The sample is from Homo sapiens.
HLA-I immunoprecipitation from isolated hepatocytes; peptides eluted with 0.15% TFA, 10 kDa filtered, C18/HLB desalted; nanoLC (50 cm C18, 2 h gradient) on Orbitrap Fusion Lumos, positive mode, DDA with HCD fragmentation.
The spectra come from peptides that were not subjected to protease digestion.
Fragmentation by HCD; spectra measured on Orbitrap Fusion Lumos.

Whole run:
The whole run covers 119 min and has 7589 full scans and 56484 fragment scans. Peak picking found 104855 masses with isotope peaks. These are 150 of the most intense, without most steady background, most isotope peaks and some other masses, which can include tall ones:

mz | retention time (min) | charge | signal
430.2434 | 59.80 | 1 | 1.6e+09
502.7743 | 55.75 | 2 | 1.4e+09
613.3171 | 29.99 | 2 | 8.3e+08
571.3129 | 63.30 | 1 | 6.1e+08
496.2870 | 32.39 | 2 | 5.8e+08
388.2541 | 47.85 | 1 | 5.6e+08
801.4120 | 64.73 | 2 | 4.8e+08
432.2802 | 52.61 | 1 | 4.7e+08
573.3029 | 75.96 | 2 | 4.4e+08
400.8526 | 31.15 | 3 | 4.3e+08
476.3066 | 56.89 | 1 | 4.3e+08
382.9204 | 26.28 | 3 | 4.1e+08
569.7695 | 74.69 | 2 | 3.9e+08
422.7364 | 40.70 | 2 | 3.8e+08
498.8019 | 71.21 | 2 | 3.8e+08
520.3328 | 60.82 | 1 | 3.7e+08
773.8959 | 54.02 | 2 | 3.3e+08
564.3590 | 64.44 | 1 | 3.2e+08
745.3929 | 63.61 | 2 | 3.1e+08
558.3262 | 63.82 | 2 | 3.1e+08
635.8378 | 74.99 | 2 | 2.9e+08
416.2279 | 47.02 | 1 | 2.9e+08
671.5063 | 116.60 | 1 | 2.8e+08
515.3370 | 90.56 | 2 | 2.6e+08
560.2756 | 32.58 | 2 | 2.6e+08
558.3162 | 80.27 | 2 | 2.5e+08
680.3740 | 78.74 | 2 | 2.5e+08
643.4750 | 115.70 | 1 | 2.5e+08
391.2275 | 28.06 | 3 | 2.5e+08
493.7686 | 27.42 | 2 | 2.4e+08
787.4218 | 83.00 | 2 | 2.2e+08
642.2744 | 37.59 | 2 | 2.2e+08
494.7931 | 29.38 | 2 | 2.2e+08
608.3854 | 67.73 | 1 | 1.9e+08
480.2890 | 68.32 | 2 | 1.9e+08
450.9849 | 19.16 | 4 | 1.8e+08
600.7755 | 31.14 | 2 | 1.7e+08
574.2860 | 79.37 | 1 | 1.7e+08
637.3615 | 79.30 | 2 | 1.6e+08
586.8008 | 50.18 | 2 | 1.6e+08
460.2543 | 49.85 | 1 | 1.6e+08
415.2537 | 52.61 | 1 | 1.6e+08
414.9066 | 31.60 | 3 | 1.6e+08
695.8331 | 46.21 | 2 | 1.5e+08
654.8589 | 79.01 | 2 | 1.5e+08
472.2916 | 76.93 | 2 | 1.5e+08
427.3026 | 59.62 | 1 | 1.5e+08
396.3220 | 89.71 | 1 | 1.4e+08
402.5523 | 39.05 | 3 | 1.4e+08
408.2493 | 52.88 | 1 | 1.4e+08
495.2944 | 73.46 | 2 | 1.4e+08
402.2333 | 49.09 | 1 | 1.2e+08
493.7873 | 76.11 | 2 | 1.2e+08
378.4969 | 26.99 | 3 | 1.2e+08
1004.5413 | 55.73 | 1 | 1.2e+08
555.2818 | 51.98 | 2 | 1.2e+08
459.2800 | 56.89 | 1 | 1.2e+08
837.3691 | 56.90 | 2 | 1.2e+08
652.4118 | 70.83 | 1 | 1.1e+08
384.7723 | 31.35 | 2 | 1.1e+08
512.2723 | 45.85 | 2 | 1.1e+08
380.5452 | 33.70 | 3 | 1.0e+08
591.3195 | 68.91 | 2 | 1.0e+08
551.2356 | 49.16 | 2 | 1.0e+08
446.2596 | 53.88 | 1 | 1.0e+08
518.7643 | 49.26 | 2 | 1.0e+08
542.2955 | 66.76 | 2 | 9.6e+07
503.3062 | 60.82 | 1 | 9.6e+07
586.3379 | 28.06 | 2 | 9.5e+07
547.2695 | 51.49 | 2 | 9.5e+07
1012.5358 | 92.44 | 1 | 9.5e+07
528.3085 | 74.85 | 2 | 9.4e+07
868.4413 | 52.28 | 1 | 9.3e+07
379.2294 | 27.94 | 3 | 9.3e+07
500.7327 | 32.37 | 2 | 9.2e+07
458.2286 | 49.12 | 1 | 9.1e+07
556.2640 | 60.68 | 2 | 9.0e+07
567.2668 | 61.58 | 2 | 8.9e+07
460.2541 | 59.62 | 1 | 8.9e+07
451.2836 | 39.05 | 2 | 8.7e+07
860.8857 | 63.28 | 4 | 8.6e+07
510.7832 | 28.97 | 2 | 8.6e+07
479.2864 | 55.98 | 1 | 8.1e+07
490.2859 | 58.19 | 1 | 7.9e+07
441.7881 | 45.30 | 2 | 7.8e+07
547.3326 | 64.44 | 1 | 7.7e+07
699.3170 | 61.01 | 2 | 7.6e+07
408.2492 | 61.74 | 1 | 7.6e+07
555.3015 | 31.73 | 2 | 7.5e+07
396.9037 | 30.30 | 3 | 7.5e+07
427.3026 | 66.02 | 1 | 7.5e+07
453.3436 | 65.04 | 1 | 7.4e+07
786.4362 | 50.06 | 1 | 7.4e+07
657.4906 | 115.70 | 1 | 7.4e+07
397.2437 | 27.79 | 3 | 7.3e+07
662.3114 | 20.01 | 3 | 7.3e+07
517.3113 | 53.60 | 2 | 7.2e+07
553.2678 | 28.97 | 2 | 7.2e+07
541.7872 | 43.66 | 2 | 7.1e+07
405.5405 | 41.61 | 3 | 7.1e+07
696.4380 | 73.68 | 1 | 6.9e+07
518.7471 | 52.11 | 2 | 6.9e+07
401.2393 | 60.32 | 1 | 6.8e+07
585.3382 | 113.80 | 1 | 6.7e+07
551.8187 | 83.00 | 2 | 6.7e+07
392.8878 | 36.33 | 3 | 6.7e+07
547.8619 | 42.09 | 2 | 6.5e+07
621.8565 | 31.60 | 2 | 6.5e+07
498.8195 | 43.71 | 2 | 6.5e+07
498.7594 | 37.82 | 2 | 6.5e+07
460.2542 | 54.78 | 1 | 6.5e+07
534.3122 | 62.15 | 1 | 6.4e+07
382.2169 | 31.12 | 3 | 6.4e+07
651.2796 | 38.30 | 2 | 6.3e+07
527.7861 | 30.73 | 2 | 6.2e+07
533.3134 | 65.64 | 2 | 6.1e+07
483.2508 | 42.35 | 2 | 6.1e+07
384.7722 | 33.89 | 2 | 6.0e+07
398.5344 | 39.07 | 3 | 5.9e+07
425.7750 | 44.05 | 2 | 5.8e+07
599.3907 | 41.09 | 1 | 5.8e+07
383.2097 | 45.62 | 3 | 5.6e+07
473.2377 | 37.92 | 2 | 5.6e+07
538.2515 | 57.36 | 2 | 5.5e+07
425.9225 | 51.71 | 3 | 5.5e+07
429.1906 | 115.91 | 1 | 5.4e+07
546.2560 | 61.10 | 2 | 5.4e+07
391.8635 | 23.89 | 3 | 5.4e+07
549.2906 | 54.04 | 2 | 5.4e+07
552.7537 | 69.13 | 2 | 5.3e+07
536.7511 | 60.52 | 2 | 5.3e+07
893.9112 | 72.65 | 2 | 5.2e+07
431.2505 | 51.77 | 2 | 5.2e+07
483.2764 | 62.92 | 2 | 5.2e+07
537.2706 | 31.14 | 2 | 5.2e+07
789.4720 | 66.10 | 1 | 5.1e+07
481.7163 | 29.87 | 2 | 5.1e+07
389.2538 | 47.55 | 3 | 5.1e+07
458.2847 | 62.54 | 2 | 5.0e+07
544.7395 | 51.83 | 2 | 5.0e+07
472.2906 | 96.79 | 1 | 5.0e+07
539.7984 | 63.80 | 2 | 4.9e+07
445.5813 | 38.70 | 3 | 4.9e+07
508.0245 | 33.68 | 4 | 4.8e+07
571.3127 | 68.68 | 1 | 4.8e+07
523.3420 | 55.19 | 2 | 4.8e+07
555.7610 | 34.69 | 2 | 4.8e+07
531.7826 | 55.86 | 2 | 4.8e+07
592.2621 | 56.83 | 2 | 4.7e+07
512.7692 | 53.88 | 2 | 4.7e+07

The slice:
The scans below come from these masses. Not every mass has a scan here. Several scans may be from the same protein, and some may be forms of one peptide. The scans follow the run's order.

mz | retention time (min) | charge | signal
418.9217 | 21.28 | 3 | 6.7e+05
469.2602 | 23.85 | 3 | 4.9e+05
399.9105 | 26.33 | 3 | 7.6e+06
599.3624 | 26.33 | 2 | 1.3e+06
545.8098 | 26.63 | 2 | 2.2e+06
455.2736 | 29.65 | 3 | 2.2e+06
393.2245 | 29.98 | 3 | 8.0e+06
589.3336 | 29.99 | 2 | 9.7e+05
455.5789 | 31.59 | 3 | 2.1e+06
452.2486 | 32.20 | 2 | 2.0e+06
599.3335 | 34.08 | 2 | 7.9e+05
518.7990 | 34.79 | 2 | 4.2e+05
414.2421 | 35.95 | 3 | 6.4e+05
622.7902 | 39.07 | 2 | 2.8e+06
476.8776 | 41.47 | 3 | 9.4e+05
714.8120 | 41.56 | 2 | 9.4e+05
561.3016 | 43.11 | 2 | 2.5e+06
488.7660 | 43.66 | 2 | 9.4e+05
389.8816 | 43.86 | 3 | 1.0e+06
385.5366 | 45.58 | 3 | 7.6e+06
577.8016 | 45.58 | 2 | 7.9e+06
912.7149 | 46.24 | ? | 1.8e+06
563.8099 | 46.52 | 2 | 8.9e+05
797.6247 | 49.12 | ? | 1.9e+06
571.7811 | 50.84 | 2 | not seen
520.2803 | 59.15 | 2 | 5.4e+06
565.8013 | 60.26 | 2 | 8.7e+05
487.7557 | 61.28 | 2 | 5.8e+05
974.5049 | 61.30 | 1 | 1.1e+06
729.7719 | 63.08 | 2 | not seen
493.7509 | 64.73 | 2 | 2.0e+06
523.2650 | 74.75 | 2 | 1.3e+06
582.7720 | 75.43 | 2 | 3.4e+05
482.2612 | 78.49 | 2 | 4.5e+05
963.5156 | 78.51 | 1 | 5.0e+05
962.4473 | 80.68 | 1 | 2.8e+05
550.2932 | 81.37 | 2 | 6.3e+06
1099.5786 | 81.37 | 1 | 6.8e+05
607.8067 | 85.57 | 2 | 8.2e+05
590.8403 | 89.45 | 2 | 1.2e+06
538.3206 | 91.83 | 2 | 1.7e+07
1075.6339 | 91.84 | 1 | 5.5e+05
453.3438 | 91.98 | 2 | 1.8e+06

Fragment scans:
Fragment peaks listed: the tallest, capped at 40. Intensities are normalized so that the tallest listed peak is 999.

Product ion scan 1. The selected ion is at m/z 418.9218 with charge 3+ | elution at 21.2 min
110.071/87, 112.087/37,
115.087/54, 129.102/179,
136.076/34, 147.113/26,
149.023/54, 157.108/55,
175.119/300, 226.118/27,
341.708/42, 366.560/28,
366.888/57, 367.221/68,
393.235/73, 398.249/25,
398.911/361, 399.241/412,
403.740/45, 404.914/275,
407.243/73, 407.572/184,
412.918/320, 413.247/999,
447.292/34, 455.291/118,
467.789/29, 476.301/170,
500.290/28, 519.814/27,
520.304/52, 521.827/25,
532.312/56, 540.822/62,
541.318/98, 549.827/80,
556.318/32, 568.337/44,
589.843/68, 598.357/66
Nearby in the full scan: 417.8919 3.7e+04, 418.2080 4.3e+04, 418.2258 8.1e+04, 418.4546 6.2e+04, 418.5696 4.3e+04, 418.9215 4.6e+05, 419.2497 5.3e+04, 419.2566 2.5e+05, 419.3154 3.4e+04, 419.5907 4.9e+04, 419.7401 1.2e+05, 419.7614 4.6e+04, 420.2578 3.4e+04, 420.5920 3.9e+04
Labelled peaks: 112.09: imm R-NH3, 157.11: y1-H2O, 175.12: y1, 341.71: b5^2, 366.89: y8^3, 367.22: y8^3+i, 398.25: b6^2, 412.92: precursor-H2O^3, 413.25: precursor-NH3^3, 467.79: b7-NH3^2, 476.30: b7^2, 532.31: b8-NH3^2, 540.82: b8^2, 541.32: y8-NH3^2, 549.83: y8^2, 556.32: y4-NH3
Match: RQQLRLRER, probability 90%

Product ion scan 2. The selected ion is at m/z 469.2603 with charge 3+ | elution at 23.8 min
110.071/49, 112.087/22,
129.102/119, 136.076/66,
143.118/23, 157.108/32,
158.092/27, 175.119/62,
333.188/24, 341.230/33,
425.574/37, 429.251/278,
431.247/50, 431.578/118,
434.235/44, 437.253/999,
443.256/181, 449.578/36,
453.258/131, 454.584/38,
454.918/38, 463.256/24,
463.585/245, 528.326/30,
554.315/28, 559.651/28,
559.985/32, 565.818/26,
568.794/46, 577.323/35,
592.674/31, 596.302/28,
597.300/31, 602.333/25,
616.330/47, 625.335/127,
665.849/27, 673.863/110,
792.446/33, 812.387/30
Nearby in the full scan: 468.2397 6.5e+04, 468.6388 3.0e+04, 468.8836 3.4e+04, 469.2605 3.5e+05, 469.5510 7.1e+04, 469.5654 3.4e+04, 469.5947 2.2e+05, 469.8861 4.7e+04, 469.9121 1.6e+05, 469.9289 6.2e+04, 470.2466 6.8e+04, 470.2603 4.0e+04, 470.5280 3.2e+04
Labelled peaks: 112.09: imm R-NH3, 136.08: imm Y, 157.11: y1-H2O, 158.09: y1-NH3, 175.12: y1, 333.19: y3, 341.23: b3, 434.24: y4, 463.26: precursor-H2O^3, 463.59: precursor-NH3^3, 568.79: y10^2, 597.30: y5, 616.33: b11^2, 625.34: y11^2, 792.45: b7-NH3, 812.39: y7
Match: RLAPRSQYTTGR, probability 99%

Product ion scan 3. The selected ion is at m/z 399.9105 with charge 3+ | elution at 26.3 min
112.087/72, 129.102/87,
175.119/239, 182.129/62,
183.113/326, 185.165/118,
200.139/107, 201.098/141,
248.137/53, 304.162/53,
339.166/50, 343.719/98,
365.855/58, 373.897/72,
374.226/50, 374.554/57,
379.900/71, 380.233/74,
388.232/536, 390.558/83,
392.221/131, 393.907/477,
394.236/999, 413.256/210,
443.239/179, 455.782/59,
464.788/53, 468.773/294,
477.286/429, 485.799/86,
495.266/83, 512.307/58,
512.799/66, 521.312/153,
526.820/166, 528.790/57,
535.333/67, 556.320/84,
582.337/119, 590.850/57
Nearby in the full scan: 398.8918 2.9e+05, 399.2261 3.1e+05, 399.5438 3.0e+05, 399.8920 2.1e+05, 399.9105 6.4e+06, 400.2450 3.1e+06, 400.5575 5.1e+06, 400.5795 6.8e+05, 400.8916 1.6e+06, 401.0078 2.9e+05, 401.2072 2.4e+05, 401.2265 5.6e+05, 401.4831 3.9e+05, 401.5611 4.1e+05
Labelled peaks: 112.09: imm R-NH3, 175.12: y1, 200.14: a2, 248.14: b4-NH3^2, 304.16: y2, 339.17: b3-NH3, 343.72: y5^2, 393.91: precursor-H2O^3, 394.24: precursor-NH3^3, 413.26: y6-NH3^2, 443.24: y3-NH3, 477.29: y7-NH3^2, 485.80: y7^2, 495.27: b4-NH3, 512.31: b8^2, 526.82: y8-NH3^2, 535.33: y8^2, 556.32: y4-NH3
Match: QVQRILRER, probability 99%

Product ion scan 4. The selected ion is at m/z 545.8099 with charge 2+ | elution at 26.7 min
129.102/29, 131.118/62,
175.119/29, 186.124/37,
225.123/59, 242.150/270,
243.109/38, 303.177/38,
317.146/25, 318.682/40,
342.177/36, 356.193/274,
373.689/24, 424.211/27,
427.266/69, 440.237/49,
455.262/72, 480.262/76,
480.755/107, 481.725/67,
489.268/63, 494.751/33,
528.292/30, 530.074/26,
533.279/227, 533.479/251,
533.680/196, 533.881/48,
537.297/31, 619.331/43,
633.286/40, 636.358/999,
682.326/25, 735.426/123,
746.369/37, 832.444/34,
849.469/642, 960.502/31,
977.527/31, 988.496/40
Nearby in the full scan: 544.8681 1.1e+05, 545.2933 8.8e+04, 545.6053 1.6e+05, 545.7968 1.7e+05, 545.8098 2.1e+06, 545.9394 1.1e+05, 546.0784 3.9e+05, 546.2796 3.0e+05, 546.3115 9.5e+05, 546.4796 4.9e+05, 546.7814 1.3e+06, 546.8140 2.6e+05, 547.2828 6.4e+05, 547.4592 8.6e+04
Labelled peaks: 175.12: y1, 225.12: b2-NH3, 242.15: b2, 243.11: internal QN, 303.18: y2, 318.68: y5^2, 342.18: internal QNV, 356.19: b3, 427.27: a4, 440.24: y3, 455.26: b4, 480.76: y8-NH3^2, 489.27: y8^2, 537.30: precursor-NH3^2, 619.33: y5-NH3, 636.36: y5, 735.43: y6, 832.44: y7-NH3, 849.47: y7, 960.50: y8-NH3, 977.53: y8
Match: IQNVPVHQR, probability 99%

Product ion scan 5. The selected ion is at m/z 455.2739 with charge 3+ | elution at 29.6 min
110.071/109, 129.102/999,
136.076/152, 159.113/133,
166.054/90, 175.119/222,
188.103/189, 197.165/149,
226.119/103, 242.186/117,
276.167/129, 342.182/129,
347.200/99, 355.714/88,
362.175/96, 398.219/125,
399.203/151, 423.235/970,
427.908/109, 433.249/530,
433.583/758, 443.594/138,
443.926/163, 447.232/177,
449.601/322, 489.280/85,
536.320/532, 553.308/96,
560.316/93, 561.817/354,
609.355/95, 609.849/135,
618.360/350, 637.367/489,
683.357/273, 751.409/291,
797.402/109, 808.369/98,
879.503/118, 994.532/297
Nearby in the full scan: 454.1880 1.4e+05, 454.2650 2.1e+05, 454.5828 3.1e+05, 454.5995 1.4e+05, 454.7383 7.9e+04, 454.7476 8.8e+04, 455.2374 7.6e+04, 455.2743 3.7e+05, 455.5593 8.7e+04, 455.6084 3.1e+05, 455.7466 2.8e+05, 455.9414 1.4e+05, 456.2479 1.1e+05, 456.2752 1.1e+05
Labelled peaks: 175.12: y1, 242.19: b2, 276.17: y2, 355.71: b6-NH3^2, 423.24: y3, 449.60: precursor-NH3^3, 536.32: y4, 553.31: y9-NH3^2, 561.82: y9^2, 609.36: y10-H2O^2, 609.85: y10-NH3^2, 618.36: y10^2, 637.37: y5, 751.41: y6, 879.50: y7, 994.53: y8
Match: KLKDKNTLFTR, probability 99%

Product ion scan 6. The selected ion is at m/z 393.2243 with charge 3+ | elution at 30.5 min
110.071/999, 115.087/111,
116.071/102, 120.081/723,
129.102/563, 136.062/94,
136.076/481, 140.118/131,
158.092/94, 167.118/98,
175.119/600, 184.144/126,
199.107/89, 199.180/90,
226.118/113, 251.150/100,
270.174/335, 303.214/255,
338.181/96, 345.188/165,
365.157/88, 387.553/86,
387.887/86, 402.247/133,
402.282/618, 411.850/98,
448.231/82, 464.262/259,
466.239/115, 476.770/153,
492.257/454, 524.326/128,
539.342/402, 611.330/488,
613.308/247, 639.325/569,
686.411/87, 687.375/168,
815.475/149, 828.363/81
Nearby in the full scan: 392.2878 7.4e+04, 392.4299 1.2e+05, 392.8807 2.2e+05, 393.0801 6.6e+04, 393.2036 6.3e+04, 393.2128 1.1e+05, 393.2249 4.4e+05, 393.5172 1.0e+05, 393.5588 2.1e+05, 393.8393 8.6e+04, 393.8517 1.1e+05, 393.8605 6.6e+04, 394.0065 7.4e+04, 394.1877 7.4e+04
Labelled peaks: 110.07: imm H, 120.08: imm F, 158.09: y1-NH3, 175.12: y1, 270.17: y4^2, 303.21: y2, 345.19: b3, 387.55: precursor-NH3^3, 387.89: precursor-NH3^3+i, 402.28: y3, 464.26: a4, 492.26: b4, 539.34: y4, 611.33: a5, 639.33: b5, 686.41: y5
Match: RTSFFHVKR, probability 99%

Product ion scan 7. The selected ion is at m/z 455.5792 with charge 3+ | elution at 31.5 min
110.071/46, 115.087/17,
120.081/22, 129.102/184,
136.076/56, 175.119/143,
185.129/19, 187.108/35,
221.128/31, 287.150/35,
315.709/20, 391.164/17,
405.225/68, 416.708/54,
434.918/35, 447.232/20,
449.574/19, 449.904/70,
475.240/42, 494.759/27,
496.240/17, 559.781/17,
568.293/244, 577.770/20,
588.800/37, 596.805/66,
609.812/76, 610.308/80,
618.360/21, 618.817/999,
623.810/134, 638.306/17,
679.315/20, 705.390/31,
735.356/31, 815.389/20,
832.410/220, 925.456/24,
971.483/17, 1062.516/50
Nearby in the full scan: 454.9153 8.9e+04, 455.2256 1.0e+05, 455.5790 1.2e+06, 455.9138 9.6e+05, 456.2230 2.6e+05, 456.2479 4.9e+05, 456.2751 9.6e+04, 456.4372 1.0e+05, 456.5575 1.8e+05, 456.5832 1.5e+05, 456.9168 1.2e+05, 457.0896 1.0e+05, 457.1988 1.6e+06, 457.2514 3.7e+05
Labelled peaks: 110.07: imm H, 120.08: imm F, 136.08: imm Y, 175.12: y1, 405.23: internal TFR, 416.71: y6^2, 449.57: precursor-H2O^3, 449.90: precursor-NH3^3, 475.24: y3, 494.76: y7^2, 559.78: y8-NH3^2, 568.29: y8^2, 609.81: y9-H2O^2, 610.31: y9-NH3^2, 618.82: y9^2, 638.31: y4, 735.36: y5, 815.39: y6-NH3, 832.41: y6, 971.48: y7-NH3
Match: KTFRPPYYHR, probability 99%

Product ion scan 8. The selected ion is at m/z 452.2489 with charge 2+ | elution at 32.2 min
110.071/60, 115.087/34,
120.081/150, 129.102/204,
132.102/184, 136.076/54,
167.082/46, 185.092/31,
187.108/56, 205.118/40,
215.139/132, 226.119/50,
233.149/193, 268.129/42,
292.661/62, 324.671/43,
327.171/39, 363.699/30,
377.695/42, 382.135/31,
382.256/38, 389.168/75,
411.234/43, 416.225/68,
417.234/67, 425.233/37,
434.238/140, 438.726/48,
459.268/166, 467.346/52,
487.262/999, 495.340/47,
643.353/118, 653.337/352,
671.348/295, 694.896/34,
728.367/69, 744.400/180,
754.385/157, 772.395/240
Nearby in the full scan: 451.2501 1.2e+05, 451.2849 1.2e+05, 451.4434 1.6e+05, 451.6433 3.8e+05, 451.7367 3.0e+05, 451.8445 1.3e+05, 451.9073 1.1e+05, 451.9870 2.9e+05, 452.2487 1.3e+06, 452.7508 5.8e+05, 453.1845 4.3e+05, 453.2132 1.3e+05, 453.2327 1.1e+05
Labelled peaks: 132.10: y1, 167.08: internal PS-H2O, 185.09: internal PS, 215.14: y2-H2O, 233.15: y2, 292.66: b6^2, 377.70: b8-H2O^2, 416.23: b4, 417.23: y4, 459.27: a5, 487.26: b5, 643.35: a7, 653.34: b7-H2O, 671.35: b7, 744.40: a8, 754.39: b8-H2O, 772.40: b8
Match: TRSAAPSTL, probability 99%

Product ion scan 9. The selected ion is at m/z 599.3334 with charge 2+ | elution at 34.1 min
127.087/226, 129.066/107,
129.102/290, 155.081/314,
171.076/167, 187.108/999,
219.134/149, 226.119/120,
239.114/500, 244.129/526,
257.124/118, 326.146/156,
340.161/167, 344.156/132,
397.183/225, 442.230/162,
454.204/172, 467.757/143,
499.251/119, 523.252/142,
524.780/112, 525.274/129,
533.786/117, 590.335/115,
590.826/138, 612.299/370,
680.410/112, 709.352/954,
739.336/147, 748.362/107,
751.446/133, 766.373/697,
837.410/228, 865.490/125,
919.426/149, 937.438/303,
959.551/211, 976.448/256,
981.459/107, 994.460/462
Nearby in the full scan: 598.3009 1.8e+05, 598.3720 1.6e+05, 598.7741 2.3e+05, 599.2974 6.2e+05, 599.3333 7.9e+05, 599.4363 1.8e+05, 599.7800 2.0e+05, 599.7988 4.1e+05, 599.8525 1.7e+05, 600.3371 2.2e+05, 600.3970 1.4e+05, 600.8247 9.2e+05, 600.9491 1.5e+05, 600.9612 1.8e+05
Labelled peaks: 219.13: y2, 239.11: b2, 340.16: b3, 524.78: b10-H2O^2, 525.27: b10-NH3^2, 533.79: b10^2, 680.41: b6, 751.45: b7, 865.49: b8, 959.55: y9
Match: THTKVLANNSL, probability 99%

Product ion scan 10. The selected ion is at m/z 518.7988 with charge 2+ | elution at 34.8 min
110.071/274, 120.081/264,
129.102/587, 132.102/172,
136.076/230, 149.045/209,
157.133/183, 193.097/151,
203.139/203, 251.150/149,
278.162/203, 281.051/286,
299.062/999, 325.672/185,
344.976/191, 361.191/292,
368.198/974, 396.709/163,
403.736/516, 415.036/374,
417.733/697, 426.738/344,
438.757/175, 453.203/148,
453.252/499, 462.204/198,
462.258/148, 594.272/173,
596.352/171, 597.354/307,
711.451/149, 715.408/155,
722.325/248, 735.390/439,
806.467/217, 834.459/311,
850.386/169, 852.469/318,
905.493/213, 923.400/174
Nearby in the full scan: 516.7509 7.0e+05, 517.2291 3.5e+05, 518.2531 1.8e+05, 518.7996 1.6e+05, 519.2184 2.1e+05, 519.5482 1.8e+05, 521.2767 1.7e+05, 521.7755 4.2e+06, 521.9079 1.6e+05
Labelled peaks: 110.07: imm H, 132.10: y1, 157.13: a2, 203.14: y2, 368.20: b6^2, 417.73: b7^2, 426.74: y7^2, 453.25: b8^2, 462.26: y8^2, 715.41: y6, 735.39: b6, 806.47: a7, 834.46: b7, 852.47: y7, 905.49: b8
Match: LAHREQVAL, probability 99%

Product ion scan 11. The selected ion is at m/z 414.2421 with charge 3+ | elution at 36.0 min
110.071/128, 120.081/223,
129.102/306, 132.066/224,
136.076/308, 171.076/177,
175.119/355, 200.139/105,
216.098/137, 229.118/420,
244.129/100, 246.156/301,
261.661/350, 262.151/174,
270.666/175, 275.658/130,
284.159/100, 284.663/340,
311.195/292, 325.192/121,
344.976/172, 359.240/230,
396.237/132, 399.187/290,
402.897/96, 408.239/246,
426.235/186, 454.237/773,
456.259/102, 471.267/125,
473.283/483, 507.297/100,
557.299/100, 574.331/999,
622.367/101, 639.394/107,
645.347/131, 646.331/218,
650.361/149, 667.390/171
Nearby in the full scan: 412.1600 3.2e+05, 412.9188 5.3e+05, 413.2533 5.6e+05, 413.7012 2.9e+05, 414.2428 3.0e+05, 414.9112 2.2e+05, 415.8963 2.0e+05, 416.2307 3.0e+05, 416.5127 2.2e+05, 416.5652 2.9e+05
Labelled peaks: 175.12: y1, 200.14: a2, 216.10: internal TN, 246.16: y2, 275.66: b5-H2O^2, 284.16: internal SPV, 284.66: b5^2, 325.19: b6-H2O^2, 359.24: y3, 408.24: precursor-H2O^3, 454.24: b4-NH3, 456.26: y4-NH3, 471.27: b4, 473.28: y4, 507.30: y9^2, 557.30: y5-NH3, 574.33: y5, 639.39: a6, 650.36: b6-NH3, 667.39: b6
Match: QVRSPVTNIAR, probability 99%

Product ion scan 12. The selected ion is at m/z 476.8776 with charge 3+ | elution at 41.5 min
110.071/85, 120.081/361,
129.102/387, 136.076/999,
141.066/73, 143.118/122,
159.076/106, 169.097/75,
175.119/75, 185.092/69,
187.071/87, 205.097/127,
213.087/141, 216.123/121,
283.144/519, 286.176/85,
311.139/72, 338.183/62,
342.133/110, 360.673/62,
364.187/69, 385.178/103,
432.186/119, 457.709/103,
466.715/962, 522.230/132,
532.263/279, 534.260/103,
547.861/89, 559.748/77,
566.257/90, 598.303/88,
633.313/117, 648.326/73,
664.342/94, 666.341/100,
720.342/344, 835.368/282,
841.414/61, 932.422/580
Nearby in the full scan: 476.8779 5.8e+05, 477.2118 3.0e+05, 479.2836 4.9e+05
Labelled peaks: 110.07: imm H, 120.08: imm F, 136.08: imm Y, 141.07: internal TG-H2O, 159.08: internal TG, 185.09: internal PD-CO, 187.07: internal GE, 205.10: internal FG, 213.09: internal PD, 283.14: a2, 311.14: b2, 338.18: y2, 360.67: y6^2, 457.71: y8-H2O^2, 466.72: y8^2, 522.23: y9-H2O^2, 532.26: y4, 559.75: y10^2, 633.31: y5, 720.34: y6, 835.37: y7, 932.42: y8
Match: YFGEPDSTGHRY, probability 99%

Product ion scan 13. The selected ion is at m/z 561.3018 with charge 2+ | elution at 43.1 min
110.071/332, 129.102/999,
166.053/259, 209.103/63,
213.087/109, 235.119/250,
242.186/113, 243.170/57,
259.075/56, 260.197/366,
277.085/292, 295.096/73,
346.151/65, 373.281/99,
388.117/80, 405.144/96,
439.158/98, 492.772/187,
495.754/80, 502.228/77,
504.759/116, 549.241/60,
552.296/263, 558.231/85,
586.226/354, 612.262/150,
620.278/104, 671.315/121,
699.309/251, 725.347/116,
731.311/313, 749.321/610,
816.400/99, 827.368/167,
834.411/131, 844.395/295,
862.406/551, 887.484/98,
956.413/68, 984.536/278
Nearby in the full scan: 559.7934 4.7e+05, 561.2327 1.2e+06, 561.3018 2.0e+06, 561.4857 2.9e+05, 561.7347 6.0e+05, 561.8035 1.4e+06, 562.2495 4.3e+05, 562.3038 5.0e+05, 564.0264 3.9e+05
Labelled peaks: 110.07: imm H, 235.12: b2, 242.19: y2-H2O, 243.17: y2-NH3, 260.20: y2, 346.15: b3-H2O, 373.28: y3, 492.77: y9^2, 495.75: b9^2, 549.24: b5, 552.30: precursor-H2O^2, 612.26: internal PENAAE, 620.28: b6, 731.31: b7-H2O, 749.32: b7, 834.41: a8, 844.40: b8-H2O, 862.41: b8, 887.48: y8, 984.54: y9
Match: HPENAAEIKL, probability 99%
Apparently also in the isolation window: HADDFIQEM[+15.9949], charge 2, m/z 561.23; its peaks: 166.05: y1, 209.10: b2, 295.10: y2, 439.16: b4, 586.23: b5, 699.31: b6, 827.37: b7, 956.41: b8

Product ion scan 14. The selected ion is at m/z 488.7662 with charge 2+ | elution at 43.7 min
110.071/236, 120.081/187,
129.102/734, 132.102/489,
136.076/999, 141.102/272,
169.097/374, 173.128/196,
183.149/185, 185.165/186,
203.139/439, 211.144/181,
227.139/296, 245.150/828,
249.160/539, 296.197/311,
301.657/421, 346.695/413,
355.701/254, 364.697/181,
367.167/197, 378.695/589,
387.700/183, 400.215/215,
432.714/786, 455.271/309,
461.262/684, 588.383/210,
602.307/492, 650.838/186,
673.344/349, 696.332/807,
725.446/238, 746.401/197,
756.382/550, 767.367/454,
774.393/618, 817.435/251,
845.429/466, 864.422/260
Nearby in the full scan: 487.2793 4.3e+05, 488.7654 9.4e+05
Labelled peaks: 132.10: y1, 203.14: y2, 301.66: b5^2, 378.70: b7-H2O^2, 387.70: b7^2, 455.27: b4, 602.31: b5, 673.34: b6, 746.40: a7, 756.38: b7-H2O, 774.39: b7, 817.44: a8, 845.43: b8
Match: NRLAM[+15.9949]ATAL, probability 99%

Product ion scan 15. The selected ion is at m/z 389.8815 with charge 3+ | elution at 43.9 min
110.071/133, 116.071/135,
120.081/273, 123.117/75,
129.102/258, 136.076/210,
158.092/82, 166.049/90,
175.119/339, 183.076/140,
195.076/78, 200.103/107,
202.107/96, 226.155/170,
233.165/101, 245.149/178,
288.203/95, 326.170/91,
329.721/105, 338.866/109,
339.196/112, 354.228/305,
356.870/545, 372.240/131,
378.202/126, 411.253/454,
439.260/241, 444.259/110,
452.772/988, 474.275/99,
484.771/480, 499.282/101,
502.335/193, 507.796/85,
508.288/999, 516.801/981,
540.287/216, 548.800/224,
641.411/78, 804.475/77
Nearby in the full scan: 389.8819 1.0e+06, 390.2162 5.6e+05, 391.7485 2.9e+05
Labelled peaks: 136.08: imm Y, 158.09: y1-NH3, 175.12: y1, 183.08: b2-NH3, 200.10: b2, 288.20: y2, 329.72: y5^2, 411.25: y6^2, 452.77: y7-CH4SO^2, 484.77: y7^2, 502.34: y4, 516.80: y8-CH4SO^2, 540.29: y8-NH3^2, 548.80: y8^2, 641.41: y5-NH3, 804.48: y6-NH3
Match: AQM[+15.9949]YRLTLR, probability 99%

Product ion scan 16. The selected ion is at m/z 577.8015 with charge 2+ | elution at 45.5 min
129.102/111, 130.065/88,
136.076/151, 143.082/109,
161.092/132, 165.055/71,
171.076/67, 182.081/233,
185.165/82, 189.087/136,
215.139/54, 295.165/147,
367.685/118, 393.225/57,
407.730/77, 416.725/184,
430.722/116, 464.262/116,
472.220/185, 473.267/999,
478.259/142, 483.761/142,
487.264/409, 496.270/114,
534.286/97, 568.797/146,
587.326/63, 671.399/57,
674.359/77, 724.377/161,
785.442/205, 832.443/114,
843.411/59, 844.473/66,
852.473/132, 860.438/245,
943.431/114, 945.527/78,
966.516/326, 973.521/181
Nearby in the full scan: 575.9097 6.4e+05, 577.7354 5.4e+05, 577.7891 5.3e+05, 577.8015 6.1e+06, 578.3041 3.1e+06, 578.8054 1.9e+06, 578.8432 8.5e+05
Labelled peaks: 136.08: imm Y, 161.09: a2, 171.08: b2-H2O, 182.08: y1, 189.09: b2, 295.17: y2, 430.72: b7^2, 478.26: b8-H2O^2, 483.76: y7^2, 487.26: b8^2, 534.29: y8^2, 568.80: precursor-H2O^2, 587.33: b5, 674.36: b6, 724.38: y5, 832.44: a7, 843.41: b7-NH3, 852.47: y6, 860.44: b7, 945.53: a8, 966.52: y7, 973.52: b8
Match: STNKRSWLY, probability 99%

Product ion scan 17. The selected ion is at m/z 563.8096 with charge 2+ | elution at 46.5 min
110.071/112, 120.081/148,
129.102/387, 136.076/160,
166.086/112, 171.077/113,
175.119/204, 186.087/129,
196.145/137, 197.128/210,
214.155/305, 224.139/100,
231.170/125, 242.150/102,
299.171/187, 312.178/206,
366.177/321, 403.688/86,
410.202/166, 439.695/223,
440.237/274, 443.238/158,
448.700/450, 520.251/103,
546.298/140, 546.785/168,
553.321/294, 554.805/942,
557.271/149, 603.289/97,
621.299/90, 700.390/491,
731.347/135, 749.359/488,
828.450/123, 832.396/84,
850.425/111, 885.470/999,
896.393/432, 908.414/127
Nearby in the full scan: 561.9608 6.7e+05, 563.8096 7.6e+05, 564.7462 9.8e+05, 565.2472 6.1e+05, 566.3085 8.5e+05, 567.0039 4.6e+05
Labelled peaks: 110.07: imm H, 120.08: imm F, 175.12: y1, 186.09: internal GQ, 214.16: a2, 224.14: b2-H2O, 242.15: b2, 299.17: b3, 312.18: y2, 410.20: b4-NH3, 440.24: y3, 443.24: y7^2, 553.32: y4, 554.81: precursor-H2O^2, 557.27: b5-NH3, 700.39: y5, 828.45: y6, 885.47: y7
Match: QLGQFLQHR, probability 99%

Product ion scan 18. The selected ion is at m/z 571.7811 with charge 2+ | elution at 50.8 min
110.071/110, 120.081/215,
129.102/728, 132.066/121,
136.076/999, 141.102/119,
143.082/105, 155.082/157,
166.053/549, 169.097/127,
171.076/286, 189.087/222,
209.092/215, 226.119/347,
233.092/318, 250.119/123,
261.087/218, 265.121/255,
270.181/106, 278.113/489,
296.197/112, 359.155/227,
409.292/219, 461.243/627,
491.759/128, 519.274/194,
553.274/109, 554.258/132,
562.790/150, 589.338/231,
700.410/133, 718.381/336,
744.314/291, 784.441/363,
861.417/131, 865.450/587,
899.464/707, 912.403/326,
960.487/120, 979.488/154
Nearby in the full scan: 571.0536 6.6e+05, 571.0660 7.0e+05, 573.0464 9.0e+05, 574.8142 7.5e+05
Labelled peaks: 120.08: imm F, 136.08: imm Y, 166.05: y1, 250.12: a2, 261.09: b2-NH3, 265.12: y2, 278.11: b2, 296.20: internal PVV, 461.24: y4, 589.34: y5, 718.38: y6, 861.42: b7-NH3, 865.45: y7, 960.49: b8-NH3, 979.49: y8
Match: YNFEKPVVM[+15.9949], probability 99%

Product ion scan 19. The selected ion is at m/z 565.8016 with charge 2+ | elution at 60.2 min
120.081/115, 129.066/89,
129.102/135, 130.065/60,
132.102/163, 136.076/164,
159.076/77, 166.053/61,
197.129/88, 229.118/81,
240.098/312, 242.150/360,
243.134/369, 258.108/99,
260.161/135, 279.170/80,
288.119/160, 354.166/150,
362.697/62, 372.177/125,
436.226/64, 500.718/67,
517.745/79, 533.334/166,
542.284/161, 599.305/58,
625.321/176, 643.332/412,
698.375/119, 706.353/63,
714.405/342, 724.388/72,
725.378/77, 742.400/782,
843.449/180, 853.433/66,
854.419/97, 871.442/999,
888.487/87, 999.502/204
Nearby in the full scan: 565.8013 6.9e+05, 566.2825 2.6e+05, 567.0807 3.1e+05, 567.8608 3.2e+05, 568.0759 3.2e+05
Labelled peaks: 132.10: y1, 229.12: internal VE, 240.10: internal EQ-H2O, 242.15: y2-H2O, 243.13: y2-NH3, 258.11: internal EQ, 260.16: y2, 362.70: b6-H2O^2, 372.18: y3-NH3, 436.23: b7^2, 542.28: b4, 625.32: b5-H2O, 643.33: b5, 714.41: a6, 724.39: b6-H2O, 725.38: b6-NH3, 742.40: b6, 843.45: a7, 853.43: b7-H2O, 854.42: b7-NH3, 871.44: b7, 999.50: b8
Match: QRAWTVEQL, probability 99%

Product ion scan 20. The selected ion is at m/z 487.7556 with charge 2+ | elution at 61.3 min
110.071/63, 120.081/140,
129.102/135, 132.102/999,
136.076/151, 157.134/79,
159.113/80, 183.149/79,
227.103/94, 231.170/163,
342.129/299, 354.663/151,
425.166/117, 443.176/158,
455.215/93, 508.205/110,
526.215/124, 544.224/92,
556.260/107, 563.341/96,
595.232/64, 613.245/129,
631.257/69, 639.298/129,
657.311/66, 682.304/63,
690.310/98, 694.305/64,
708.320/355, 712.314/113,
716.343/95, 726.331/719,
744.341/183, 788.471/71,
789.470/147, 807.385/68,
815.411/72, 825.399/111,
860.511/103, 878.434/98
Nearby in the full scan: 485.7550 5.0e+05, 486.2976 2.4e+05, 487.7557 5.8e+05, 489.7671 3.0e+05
Labelled peaks: 132.10: y1, 183.15: a2, 227.10: internal PE, 231.17: y2, 342.13: internal PED, 443.18: internal PEDT, 455.22: b4, 544.22: internal PEDTT, 556.26: b5, 631.26: internal PEDTTS, 639.30: b6-H2O, 657.31: b6, 716.34: a7, 726.33: b7-H2O, 744.34: b7, 825.40: b8-H2O
Match: LPEDTTSVL, probability 99%

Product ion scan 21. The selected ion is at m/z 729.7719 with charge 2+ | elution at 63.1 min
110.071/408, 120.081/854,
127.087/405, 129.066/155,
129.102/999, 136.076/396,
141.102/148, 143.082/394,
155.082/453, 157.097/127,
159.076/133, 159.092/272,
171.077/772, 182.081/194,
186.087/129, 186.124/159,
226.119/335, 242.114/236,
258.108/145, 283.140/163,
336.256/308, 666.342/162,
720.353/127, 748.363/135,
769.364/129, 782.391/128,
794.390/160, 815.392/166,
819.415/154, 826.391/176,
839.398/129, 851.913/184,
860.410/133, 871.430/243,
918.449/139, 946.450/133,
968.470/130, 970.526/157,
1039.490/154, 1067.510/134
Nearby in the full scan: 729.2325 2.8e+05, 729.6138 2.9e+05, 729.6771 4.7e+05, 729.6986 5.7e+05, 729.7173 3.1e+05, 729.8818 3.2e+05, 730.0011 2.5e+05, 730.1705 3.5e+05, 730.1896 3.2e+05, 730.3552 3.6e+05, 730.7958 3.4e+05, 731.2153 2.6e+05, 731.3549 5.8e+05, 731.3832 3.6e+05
Labelled peaks: none made
Match: none found

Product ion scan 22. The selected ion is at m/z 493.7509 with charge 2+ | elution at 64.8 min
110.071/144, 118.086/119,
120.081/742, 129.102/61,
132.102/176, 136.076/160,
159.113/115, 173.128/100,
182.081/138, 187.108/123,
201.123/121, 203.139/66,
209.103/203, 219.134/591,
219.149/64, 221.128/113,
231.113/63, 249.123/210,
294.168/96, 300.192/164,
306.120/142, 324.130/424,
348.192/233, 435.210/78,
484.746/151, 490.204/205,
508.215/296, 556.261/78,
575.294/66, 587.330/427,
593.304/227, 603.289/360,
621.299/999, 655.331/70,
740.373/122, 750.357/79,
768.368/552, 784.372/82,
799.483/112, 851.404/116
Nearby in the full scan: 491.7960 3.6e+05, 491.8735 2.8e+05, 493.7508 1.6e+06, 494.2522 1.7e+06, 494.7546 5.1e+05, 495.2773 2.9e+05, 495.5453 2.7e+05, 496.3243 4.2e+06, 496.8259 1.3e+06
Labelled peaks: 110.07: imm H, 118.09: y1, 120.08: imm F, 201.12: y2-H2O, 209.10: b2, 219.13: y2, 221.13: internal FT-CO, 231.11: internal FT-H2O, 249.12: internal FT, 306.12: b3-H2O, 324.13: b3, 348.19: y3-H2O, 435.21: b8^2, 484.75: precursor-H2O^2, 490.20: b5-H2O, 508.22: b5, 593.30: a6, 603.29: b6-H2O, 621.30: b6, 740.37: a7, 750.36: b7-H2O, 768.37: b7, 851.40: b8-H2O
Match: HADPSIFTV, probability 99%

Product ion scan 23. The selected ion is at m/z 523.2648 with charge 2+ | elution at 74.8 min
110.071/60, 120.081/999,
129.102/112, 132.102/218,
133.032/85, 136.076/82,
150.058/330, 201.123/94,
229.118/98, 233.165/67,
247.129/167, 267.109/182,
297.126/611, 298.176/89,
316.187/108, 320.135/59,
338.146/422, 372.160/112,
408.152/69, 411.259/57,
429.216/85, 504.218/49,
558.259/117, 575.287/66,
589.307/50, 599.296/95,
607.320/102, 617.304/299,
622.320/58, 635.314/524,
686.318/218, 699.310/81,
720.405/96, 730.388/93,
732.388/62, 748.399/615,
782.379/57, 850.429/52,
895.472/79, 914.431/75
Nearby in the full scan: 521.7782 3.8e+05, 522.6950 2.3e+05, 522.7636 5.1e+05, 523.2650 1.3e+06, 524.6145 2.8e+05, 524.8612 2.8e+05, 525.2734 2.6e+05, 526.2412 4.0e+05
Labelled peaks: 132.10: y1, 229.12: y2-H2O, 247.13: y2, 429.22: b4, 558.26: b5, 622.32: b6-CH4SO, 686.32: b6, 782.38: b7-NH3, 850.43: b8-CH4SO, 914.43: b8
Match: M[+15.9949]PALEQLDL, probability 99%

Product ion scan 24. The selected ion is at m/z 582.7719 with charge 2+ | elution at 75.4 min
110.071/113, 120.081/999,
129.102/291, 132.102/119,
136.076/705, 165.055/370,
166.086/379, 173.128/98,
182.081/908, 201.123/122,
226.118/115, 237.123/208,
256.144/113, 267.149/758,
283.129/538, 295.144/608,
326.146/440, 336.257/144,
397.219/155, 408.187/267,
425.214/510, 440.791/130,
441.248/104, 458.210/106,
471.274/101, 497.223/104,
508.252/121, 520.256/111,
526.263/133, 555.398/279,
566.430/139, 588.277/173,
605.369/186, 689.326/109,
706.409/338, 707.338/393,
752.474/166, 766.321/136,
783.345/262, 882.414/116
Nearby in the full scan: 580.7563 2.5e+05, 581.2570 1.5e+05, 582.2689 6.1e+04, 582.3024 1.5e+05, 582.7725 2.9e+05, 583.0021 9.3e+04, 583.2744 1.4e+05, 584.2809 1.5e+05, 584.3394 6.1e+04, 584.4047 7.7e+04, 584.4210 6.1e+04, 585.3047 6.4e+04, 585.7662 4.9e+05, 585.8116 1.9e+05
Labelled peaks: 120.08: imm F, 136.08: imm Y, 173.13: internal VT-CO, 182.08: y1, 201.12: internal VT, 267.15: a2, 283.13: y2, 295.14: b2, 326.15: internal PGGN, 425.21: internal PGGNV, 458.21: b3, 526.26: internal PGGNVT, 689.33: y7-H2O, 707.34: y7, 766.32: b7-NH3, 783.35: b7, 882.41: b8
Match: FFYPGGNVTY, probability 99%

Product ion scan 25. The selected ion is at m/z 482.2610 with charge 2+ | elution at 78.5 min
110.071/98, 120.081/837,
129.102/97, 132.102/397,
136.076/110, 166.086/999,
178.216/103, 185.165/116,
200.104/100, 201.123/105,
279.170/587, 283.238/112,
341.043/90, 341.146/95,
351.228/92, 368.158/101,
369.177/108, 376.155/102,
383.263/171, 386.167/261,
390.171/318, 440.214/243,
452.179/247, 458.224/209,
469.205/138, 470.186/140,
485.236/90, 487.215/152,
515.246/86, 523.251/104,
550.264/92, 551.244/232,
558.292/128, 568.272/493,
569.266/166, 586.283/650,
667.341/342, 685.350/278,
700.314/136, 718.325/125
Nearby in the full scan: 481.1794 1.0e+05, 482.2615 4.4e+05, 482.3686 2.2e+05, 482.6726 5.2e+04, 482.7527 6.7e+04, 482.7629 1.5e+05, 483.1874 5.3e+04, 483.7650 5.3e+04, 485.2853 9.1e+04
Labelled peaks: 120.08: imm F, 166.09: y1, 200.10: b2, 201.12: internal TV, 279.17: y2, 368.16: b4-H2O, 386.17: b4, 469.21: b5-H2O, 470.19: b5-NH3, 487.22: b5, 558.29: a6, 568.27: b6-H2O, 586.28: b6, 667.34: b7-H2O, 685.35: b7
Match: QAADTVVIF, probability 99%

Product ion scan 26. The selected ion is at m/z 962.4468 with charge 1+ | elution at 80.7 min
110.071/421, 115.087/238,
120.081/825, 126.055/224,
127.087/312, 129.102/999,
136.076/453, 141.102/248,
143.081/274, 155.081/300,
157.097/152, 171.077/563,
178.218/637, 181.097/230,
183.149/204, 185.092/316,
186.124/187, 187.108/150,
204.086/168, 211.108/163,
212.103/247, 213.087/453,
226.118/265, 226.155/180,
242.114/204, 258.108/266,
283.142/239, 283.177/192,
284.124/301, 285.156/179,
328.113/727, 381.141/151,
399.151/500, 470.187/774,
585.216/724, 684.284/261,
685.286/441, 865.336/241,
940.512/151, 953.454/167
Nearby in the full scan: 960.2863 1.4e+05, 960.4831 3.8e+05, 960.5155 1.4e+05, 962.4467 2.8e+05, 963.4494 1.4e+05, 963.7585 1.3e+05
Labelled peaks: 120.08: imm F, 185.09: a2, 213.09: b2, 258.11: internal DAA, 284.12: internal PDA, 328.11: b3, 381.14: b4-H2O, 399.15: b4, 470.19: b5, 585.22: b6, 684.28: b7
Match: DPDAADVFL, probability 98%

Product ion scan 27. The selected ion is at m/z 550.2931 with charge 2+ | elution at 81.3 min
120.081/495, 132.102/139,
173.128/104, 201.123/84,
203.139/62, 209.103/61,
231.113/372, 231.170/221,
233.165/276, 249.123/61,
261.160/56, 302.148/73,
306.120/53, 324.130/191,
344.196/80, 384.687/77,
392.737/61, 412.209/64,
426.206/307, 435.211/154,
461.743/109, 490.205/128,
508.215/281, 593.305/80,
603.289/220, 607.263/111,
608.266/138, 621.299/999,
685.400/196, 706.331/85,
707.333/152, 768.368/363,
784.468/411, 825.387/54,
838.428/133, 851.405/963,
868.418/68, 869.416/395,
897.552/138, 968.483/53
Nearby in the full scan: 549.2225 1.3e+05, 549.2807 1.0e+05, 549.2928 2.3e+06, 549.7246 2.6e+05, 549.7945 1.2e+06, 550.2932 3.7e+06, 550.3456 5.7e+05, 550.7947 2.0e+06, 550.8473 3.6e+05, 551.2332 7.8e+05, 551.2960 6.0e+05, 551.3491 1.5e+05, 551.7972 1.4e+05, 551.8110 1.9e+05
Against scan 22, the neutral mass is about 113.08 Da heavier. The peaks in common include that scan's b2, b3, b5, b6, b7 and b8^2. Shifted by that mass: scan 22's y1 to 231.17 (y2 here).
Labelled peaks: 120.08: imm F, 132.10: y1, 173.13: internal SI-CO, 201.12: internal SI, 209.10: b2, 231.11: internal FT-H2O, 231.17: y2, 233.17: internal IF-CO, 249.12: internal FT, 261.16: internal IF, 302.15: b6-H2O^2, 306.12: b3-H2O, 324.13: b3, 384.69: b7^2, 426.21: b8-H2O^2, 435.21: b8^2, 490.21: b5-H2O, 508.22: b5, 593.31: a6, 603.29: b6-H2O, 621.30: b6, 768.37: b7, 851.41: b8-H2O, 869.42: b8, 968.48: b9
Match: HADPSIFTVL, probability 99%

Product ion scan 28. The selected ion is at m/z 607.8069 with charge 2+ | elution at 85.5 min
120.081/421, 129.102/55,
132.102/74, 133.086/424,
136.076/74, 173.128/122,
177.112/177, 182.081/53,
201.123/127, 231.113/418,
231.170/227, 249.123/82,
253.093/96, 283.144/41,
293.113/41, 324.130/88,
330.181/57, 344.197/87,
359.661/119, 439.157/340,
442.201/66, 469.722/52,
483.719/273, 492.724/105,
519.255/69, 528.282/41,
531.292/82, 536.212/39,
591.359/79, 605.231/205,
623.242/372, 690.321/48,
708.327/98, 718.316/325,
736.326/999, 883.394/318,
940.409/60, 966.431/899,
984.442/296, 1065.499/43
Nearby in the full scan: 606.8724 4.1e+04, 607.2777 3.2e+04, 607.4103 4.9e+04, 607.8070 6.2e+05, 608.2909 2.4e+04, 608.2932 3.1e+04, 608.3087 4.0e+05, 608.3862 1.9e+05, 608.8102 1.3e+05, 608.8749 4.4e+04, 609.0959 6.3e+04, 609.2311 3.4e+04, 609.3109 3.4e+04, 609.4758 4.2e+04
Relative to scan 27, the neutral mass is about 115.03 Da heavier. Recurring here: that scan's y1 and y2. Shifted by that mass: that scan's b2 to 324.13 (b3 here), b3 to 439.16 (b4 here), b5 to 623.24 (b6 here), b6 to 736.33 (b7 here), b7 to 883.39 (b8 here).
Labelled peaks: 120.08: imm F, 132.10: y1, 173.13: internal SI-CO, 201.12: internal SI, 231.11: internal FT-H2O, 231.17: y2, 249.12: internal FT, 253.09: b2, 324.13: b3, 359.66: b7-H2O^2, 439.16: b4, 442.20: b8^2, 483.72: b9-H2O^2, 492.72: b9^2, 536.21: b5, 605.23: b6-H2O, 623.24: b6, 708.33: a7, 718.32: b7-H2O, 736.33: b7, 883.39: b8, 966.43: b9-H2O, 984.44: b9, 1065.50: b10-H2O
Match: DHADPSIFTVL, probability 99%

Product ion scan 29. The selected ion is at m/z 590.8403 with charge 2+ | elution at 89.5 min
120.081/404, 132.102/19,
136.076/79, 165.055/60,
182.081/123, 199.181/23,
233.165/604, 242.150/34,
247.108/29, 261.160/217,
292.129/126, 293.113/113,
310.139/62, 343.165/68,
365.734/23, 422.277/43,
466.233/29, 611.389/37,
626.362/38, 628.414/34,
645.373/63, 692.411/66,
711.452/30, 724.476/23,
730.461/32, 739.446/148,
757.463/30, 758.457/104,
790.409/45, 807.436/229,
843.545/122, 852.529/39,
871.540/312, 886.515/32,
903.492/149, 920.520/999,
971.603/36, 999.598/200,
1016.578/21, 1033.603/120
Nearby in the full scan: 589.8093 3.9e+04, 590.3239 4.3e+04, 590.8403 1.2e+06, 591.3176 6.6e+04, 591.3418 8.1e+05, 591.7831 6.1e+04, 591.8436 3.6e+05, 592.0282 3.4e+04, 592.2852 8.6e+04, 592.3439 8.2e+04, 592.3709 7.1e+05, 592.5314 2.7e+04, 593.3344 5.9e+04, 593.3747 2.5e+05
Labelled peaks: 120.08: imm F, 136.08: imm Y, 182.08: y1, 233.17: a2, 242.15: internal LQ, 261.16: b2, 292.13: y2-H2O, 293.11: y2-NH3, 310.14: y2, 645.37: b5, 692.41: y5, 730.46: a6, 758.46: b6, 790.41: y6-NH3, 807.44: y6, 843.55: a7, 871.54: b7, 903.49: y7-NH3, 920.52: y7, 971.60: a8, 999.60: b8, 1016.58: y8-NH3, 1033.60: y8
Match: FLLDRLLQY, probability 99%

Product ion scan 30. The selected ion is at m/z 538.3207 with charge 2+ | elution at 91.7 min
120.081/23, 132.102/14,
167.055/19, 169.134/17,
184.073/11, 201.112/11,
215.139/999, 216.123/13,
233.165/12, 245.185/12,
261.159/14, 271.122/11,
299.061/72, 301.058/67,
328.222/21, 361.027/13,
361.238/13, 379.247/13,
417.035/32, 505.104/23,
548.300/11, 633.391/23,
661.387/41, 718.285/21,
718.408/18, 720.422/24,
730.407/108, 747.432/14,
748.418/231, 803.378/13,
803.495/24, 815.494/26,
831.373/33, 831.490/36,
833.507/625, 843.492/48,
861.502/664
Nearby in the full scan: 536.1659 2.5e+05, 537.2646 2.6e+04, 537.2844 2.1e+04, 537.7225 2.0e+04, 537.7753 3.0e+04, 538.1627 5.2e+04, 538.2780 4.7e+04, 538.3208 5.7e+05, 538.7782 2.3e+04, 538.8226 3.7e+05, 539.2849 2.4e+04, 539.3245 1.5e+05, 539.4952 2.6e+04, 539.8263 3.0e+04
Labelled peaks: 120.08: imm F, 215.14: y2, 233.17: internal LF-CO, 261.16: internal LF, 271.12: b2-NH3, 328.22: y3, 548.30: b4, 633.39: a5, 661.39: b5, 720.42: a6, 730.41: b6-H2O, 748.42: b6, 833.51: a7, 843.49: b7-H2O, 861.50: b7
Match: MRLFLSLPV, probability 98%

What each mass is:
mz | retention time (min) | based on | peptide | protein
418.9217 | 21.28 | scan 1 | RQQLRLRER | DBNDD2
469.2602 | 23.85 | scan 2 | RLAPRSQYTTGR | MCM7
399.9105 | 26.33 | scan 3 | QVQRILRER | ORC4
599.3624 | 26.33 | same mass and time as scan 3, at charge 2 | QVQRILRER | ORC4
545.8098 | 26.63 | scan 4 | IQNVPVHQR | FRYL
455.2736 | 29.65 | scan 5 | KLKDKNTLFTR | SMCHD1
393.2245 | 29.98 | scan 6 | RTSFFHVKR | AP2M1
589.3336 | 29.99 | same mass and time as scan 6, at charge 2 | RTSFFHVKR | AP2M1
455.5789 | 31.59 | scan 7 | KTFRPPYYHR | HGD
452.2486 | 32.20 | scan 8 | TRSAAPSTL | SRPRB
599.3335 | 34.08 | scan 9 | THTKVLANNSL | SRP72
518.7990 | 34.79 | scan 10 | LAHREQVAL | MCM7
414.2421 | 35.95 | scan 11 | QVRSPVTNIAR | AP2M1
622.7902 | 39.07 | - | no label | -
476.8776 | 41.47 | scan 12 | YFGEPDSTGHRY | ENPP7
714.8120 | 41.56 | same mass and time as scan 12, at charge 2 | YFGEPDSTGHRY | ENPP7
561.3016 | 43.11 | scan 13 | HPENAAEIKL | SRP72
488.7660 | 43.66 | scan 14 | NRLAM[+15.9949]ATAL | LRRC32
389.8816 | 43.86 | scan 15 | AQM[+15.9949]YRLTLR | AP2A2 (or a close relative)
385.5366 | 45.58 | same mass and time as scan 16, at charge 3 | STNKRSWLY | HGD
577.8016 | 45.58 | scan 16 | STNKRSWLY | HGD
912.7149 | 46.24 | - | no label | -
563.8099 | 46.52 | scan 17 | QLGQFLQHR | AP2A2 (or a close relative)
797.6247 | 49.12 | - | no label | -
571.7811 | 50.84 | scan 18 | YNFEKPVVM[+15.9949] | ORC4
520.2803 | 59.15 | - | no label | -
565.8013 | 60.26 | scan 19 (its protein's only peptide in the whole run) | QRAWTVEQL | FKBP3 (rests on one peptide)
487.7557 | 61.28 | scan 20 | LPEDTTSVL | FRYL
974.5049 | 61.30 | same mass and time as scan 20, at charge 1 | LPEDTTSVL | FRYL
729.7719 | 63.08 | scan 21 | no label | -
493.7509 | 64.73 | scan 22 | HADPSIFTV | HGD
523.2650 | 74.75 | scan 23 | M[+15.9949]PALEQLDL | LRRC32
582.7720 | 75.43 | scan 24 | FFYPGGNVTY | ENPP7
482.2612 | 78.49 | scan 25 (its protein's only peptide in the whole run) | QAADTVVIF | SMARCA2 (rests on one peptide)
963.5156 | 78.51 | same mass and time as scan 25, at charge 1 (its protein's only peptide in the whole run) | QAADTVVIF | SMARCA2 (rests on one peptide)
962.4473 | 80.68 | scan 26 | DPDAADVFL | DBNDD2
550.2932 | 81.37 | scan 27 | HADPSIFTVL | HGD
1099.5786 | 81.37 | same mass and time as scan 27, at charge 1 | HADPSIFTVL | HGD
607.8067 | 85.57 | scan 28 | DHADPSIFTVL | HGD
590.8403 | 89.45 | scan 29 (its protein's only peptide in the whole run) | FLLDRLLQY | INO80E (rests on one peptide)
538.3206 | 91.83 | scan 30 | MRLFLSLPV | APOC1
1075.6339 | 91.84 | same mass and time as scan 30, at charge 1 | MRLFLSLPV | APOC1
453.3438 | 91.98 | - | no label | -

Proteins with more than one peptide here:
- Scans 1 and 26: 2 peptides of Dysbindin domain-containing protein 2 (DBNDD2, Q9BQY9). These scans cover residues 109-117 and 170-178 of its 259 residues.
- Scans 2 and 10: 2 peptides of DNA replication licensing factor MCM7 (MCM7, P33993). These scans cover residues 40-48 and 396-407 of its 719 residues.
- Scans 3 and 18: 2 peptides of Origin recognition complex subunit 4 (ORC4, O43929). These scans cover residues 19-27 and 365-373 of its 436 residues.
- Scans 4 and 20: 2 peptides of Protein furry homolog-like (FRYL, O94915). These scans cover residues 1052-1060 and 2561-2569 of its 3013 residues.
- Scans 6 and 11: 2 peptides of AP-2 complex subunit mu (AP2M1, Q96CW1). These scans cover residues 42-60 of its 435 residues.
- Scans 7, 16, 22, 27 and 28: 5 peptides of Homogentisate 1,2-dioxygenase (HGD, Q93099). These scans cover residues 54-62, 291-301 and 327-336 of its 445 residues.
- Scans 9 and 13: 2 peptides of Signal recognition particle subunit SRP72 (SRP72, O76094). These scans cover residues 70-80 and 368-377 of its 671 residues.
- Scans 12 and 24: 2 peptides of Ectonucleotide pyrophosphatase/phosphodiesterase family member 7 (ENPP7, Q6UWV6). These scans cover residues 140-149 and 194-205 of its 458 residues.
- Scans 14 and 23: 2 peptides of Transforming growth factor beta activator LRRC32 (LRRC32, Q14392). These scans cover residues 107-115 and 172-180 of its 662 residues.
- Scans 15 and 17: 2 peptides of AP-2 complex subunit alpha-2 (AP2A2, O94973). These scans cover residues 332-340 and 913-921 of its 939 residues. Each could also come from a close relative.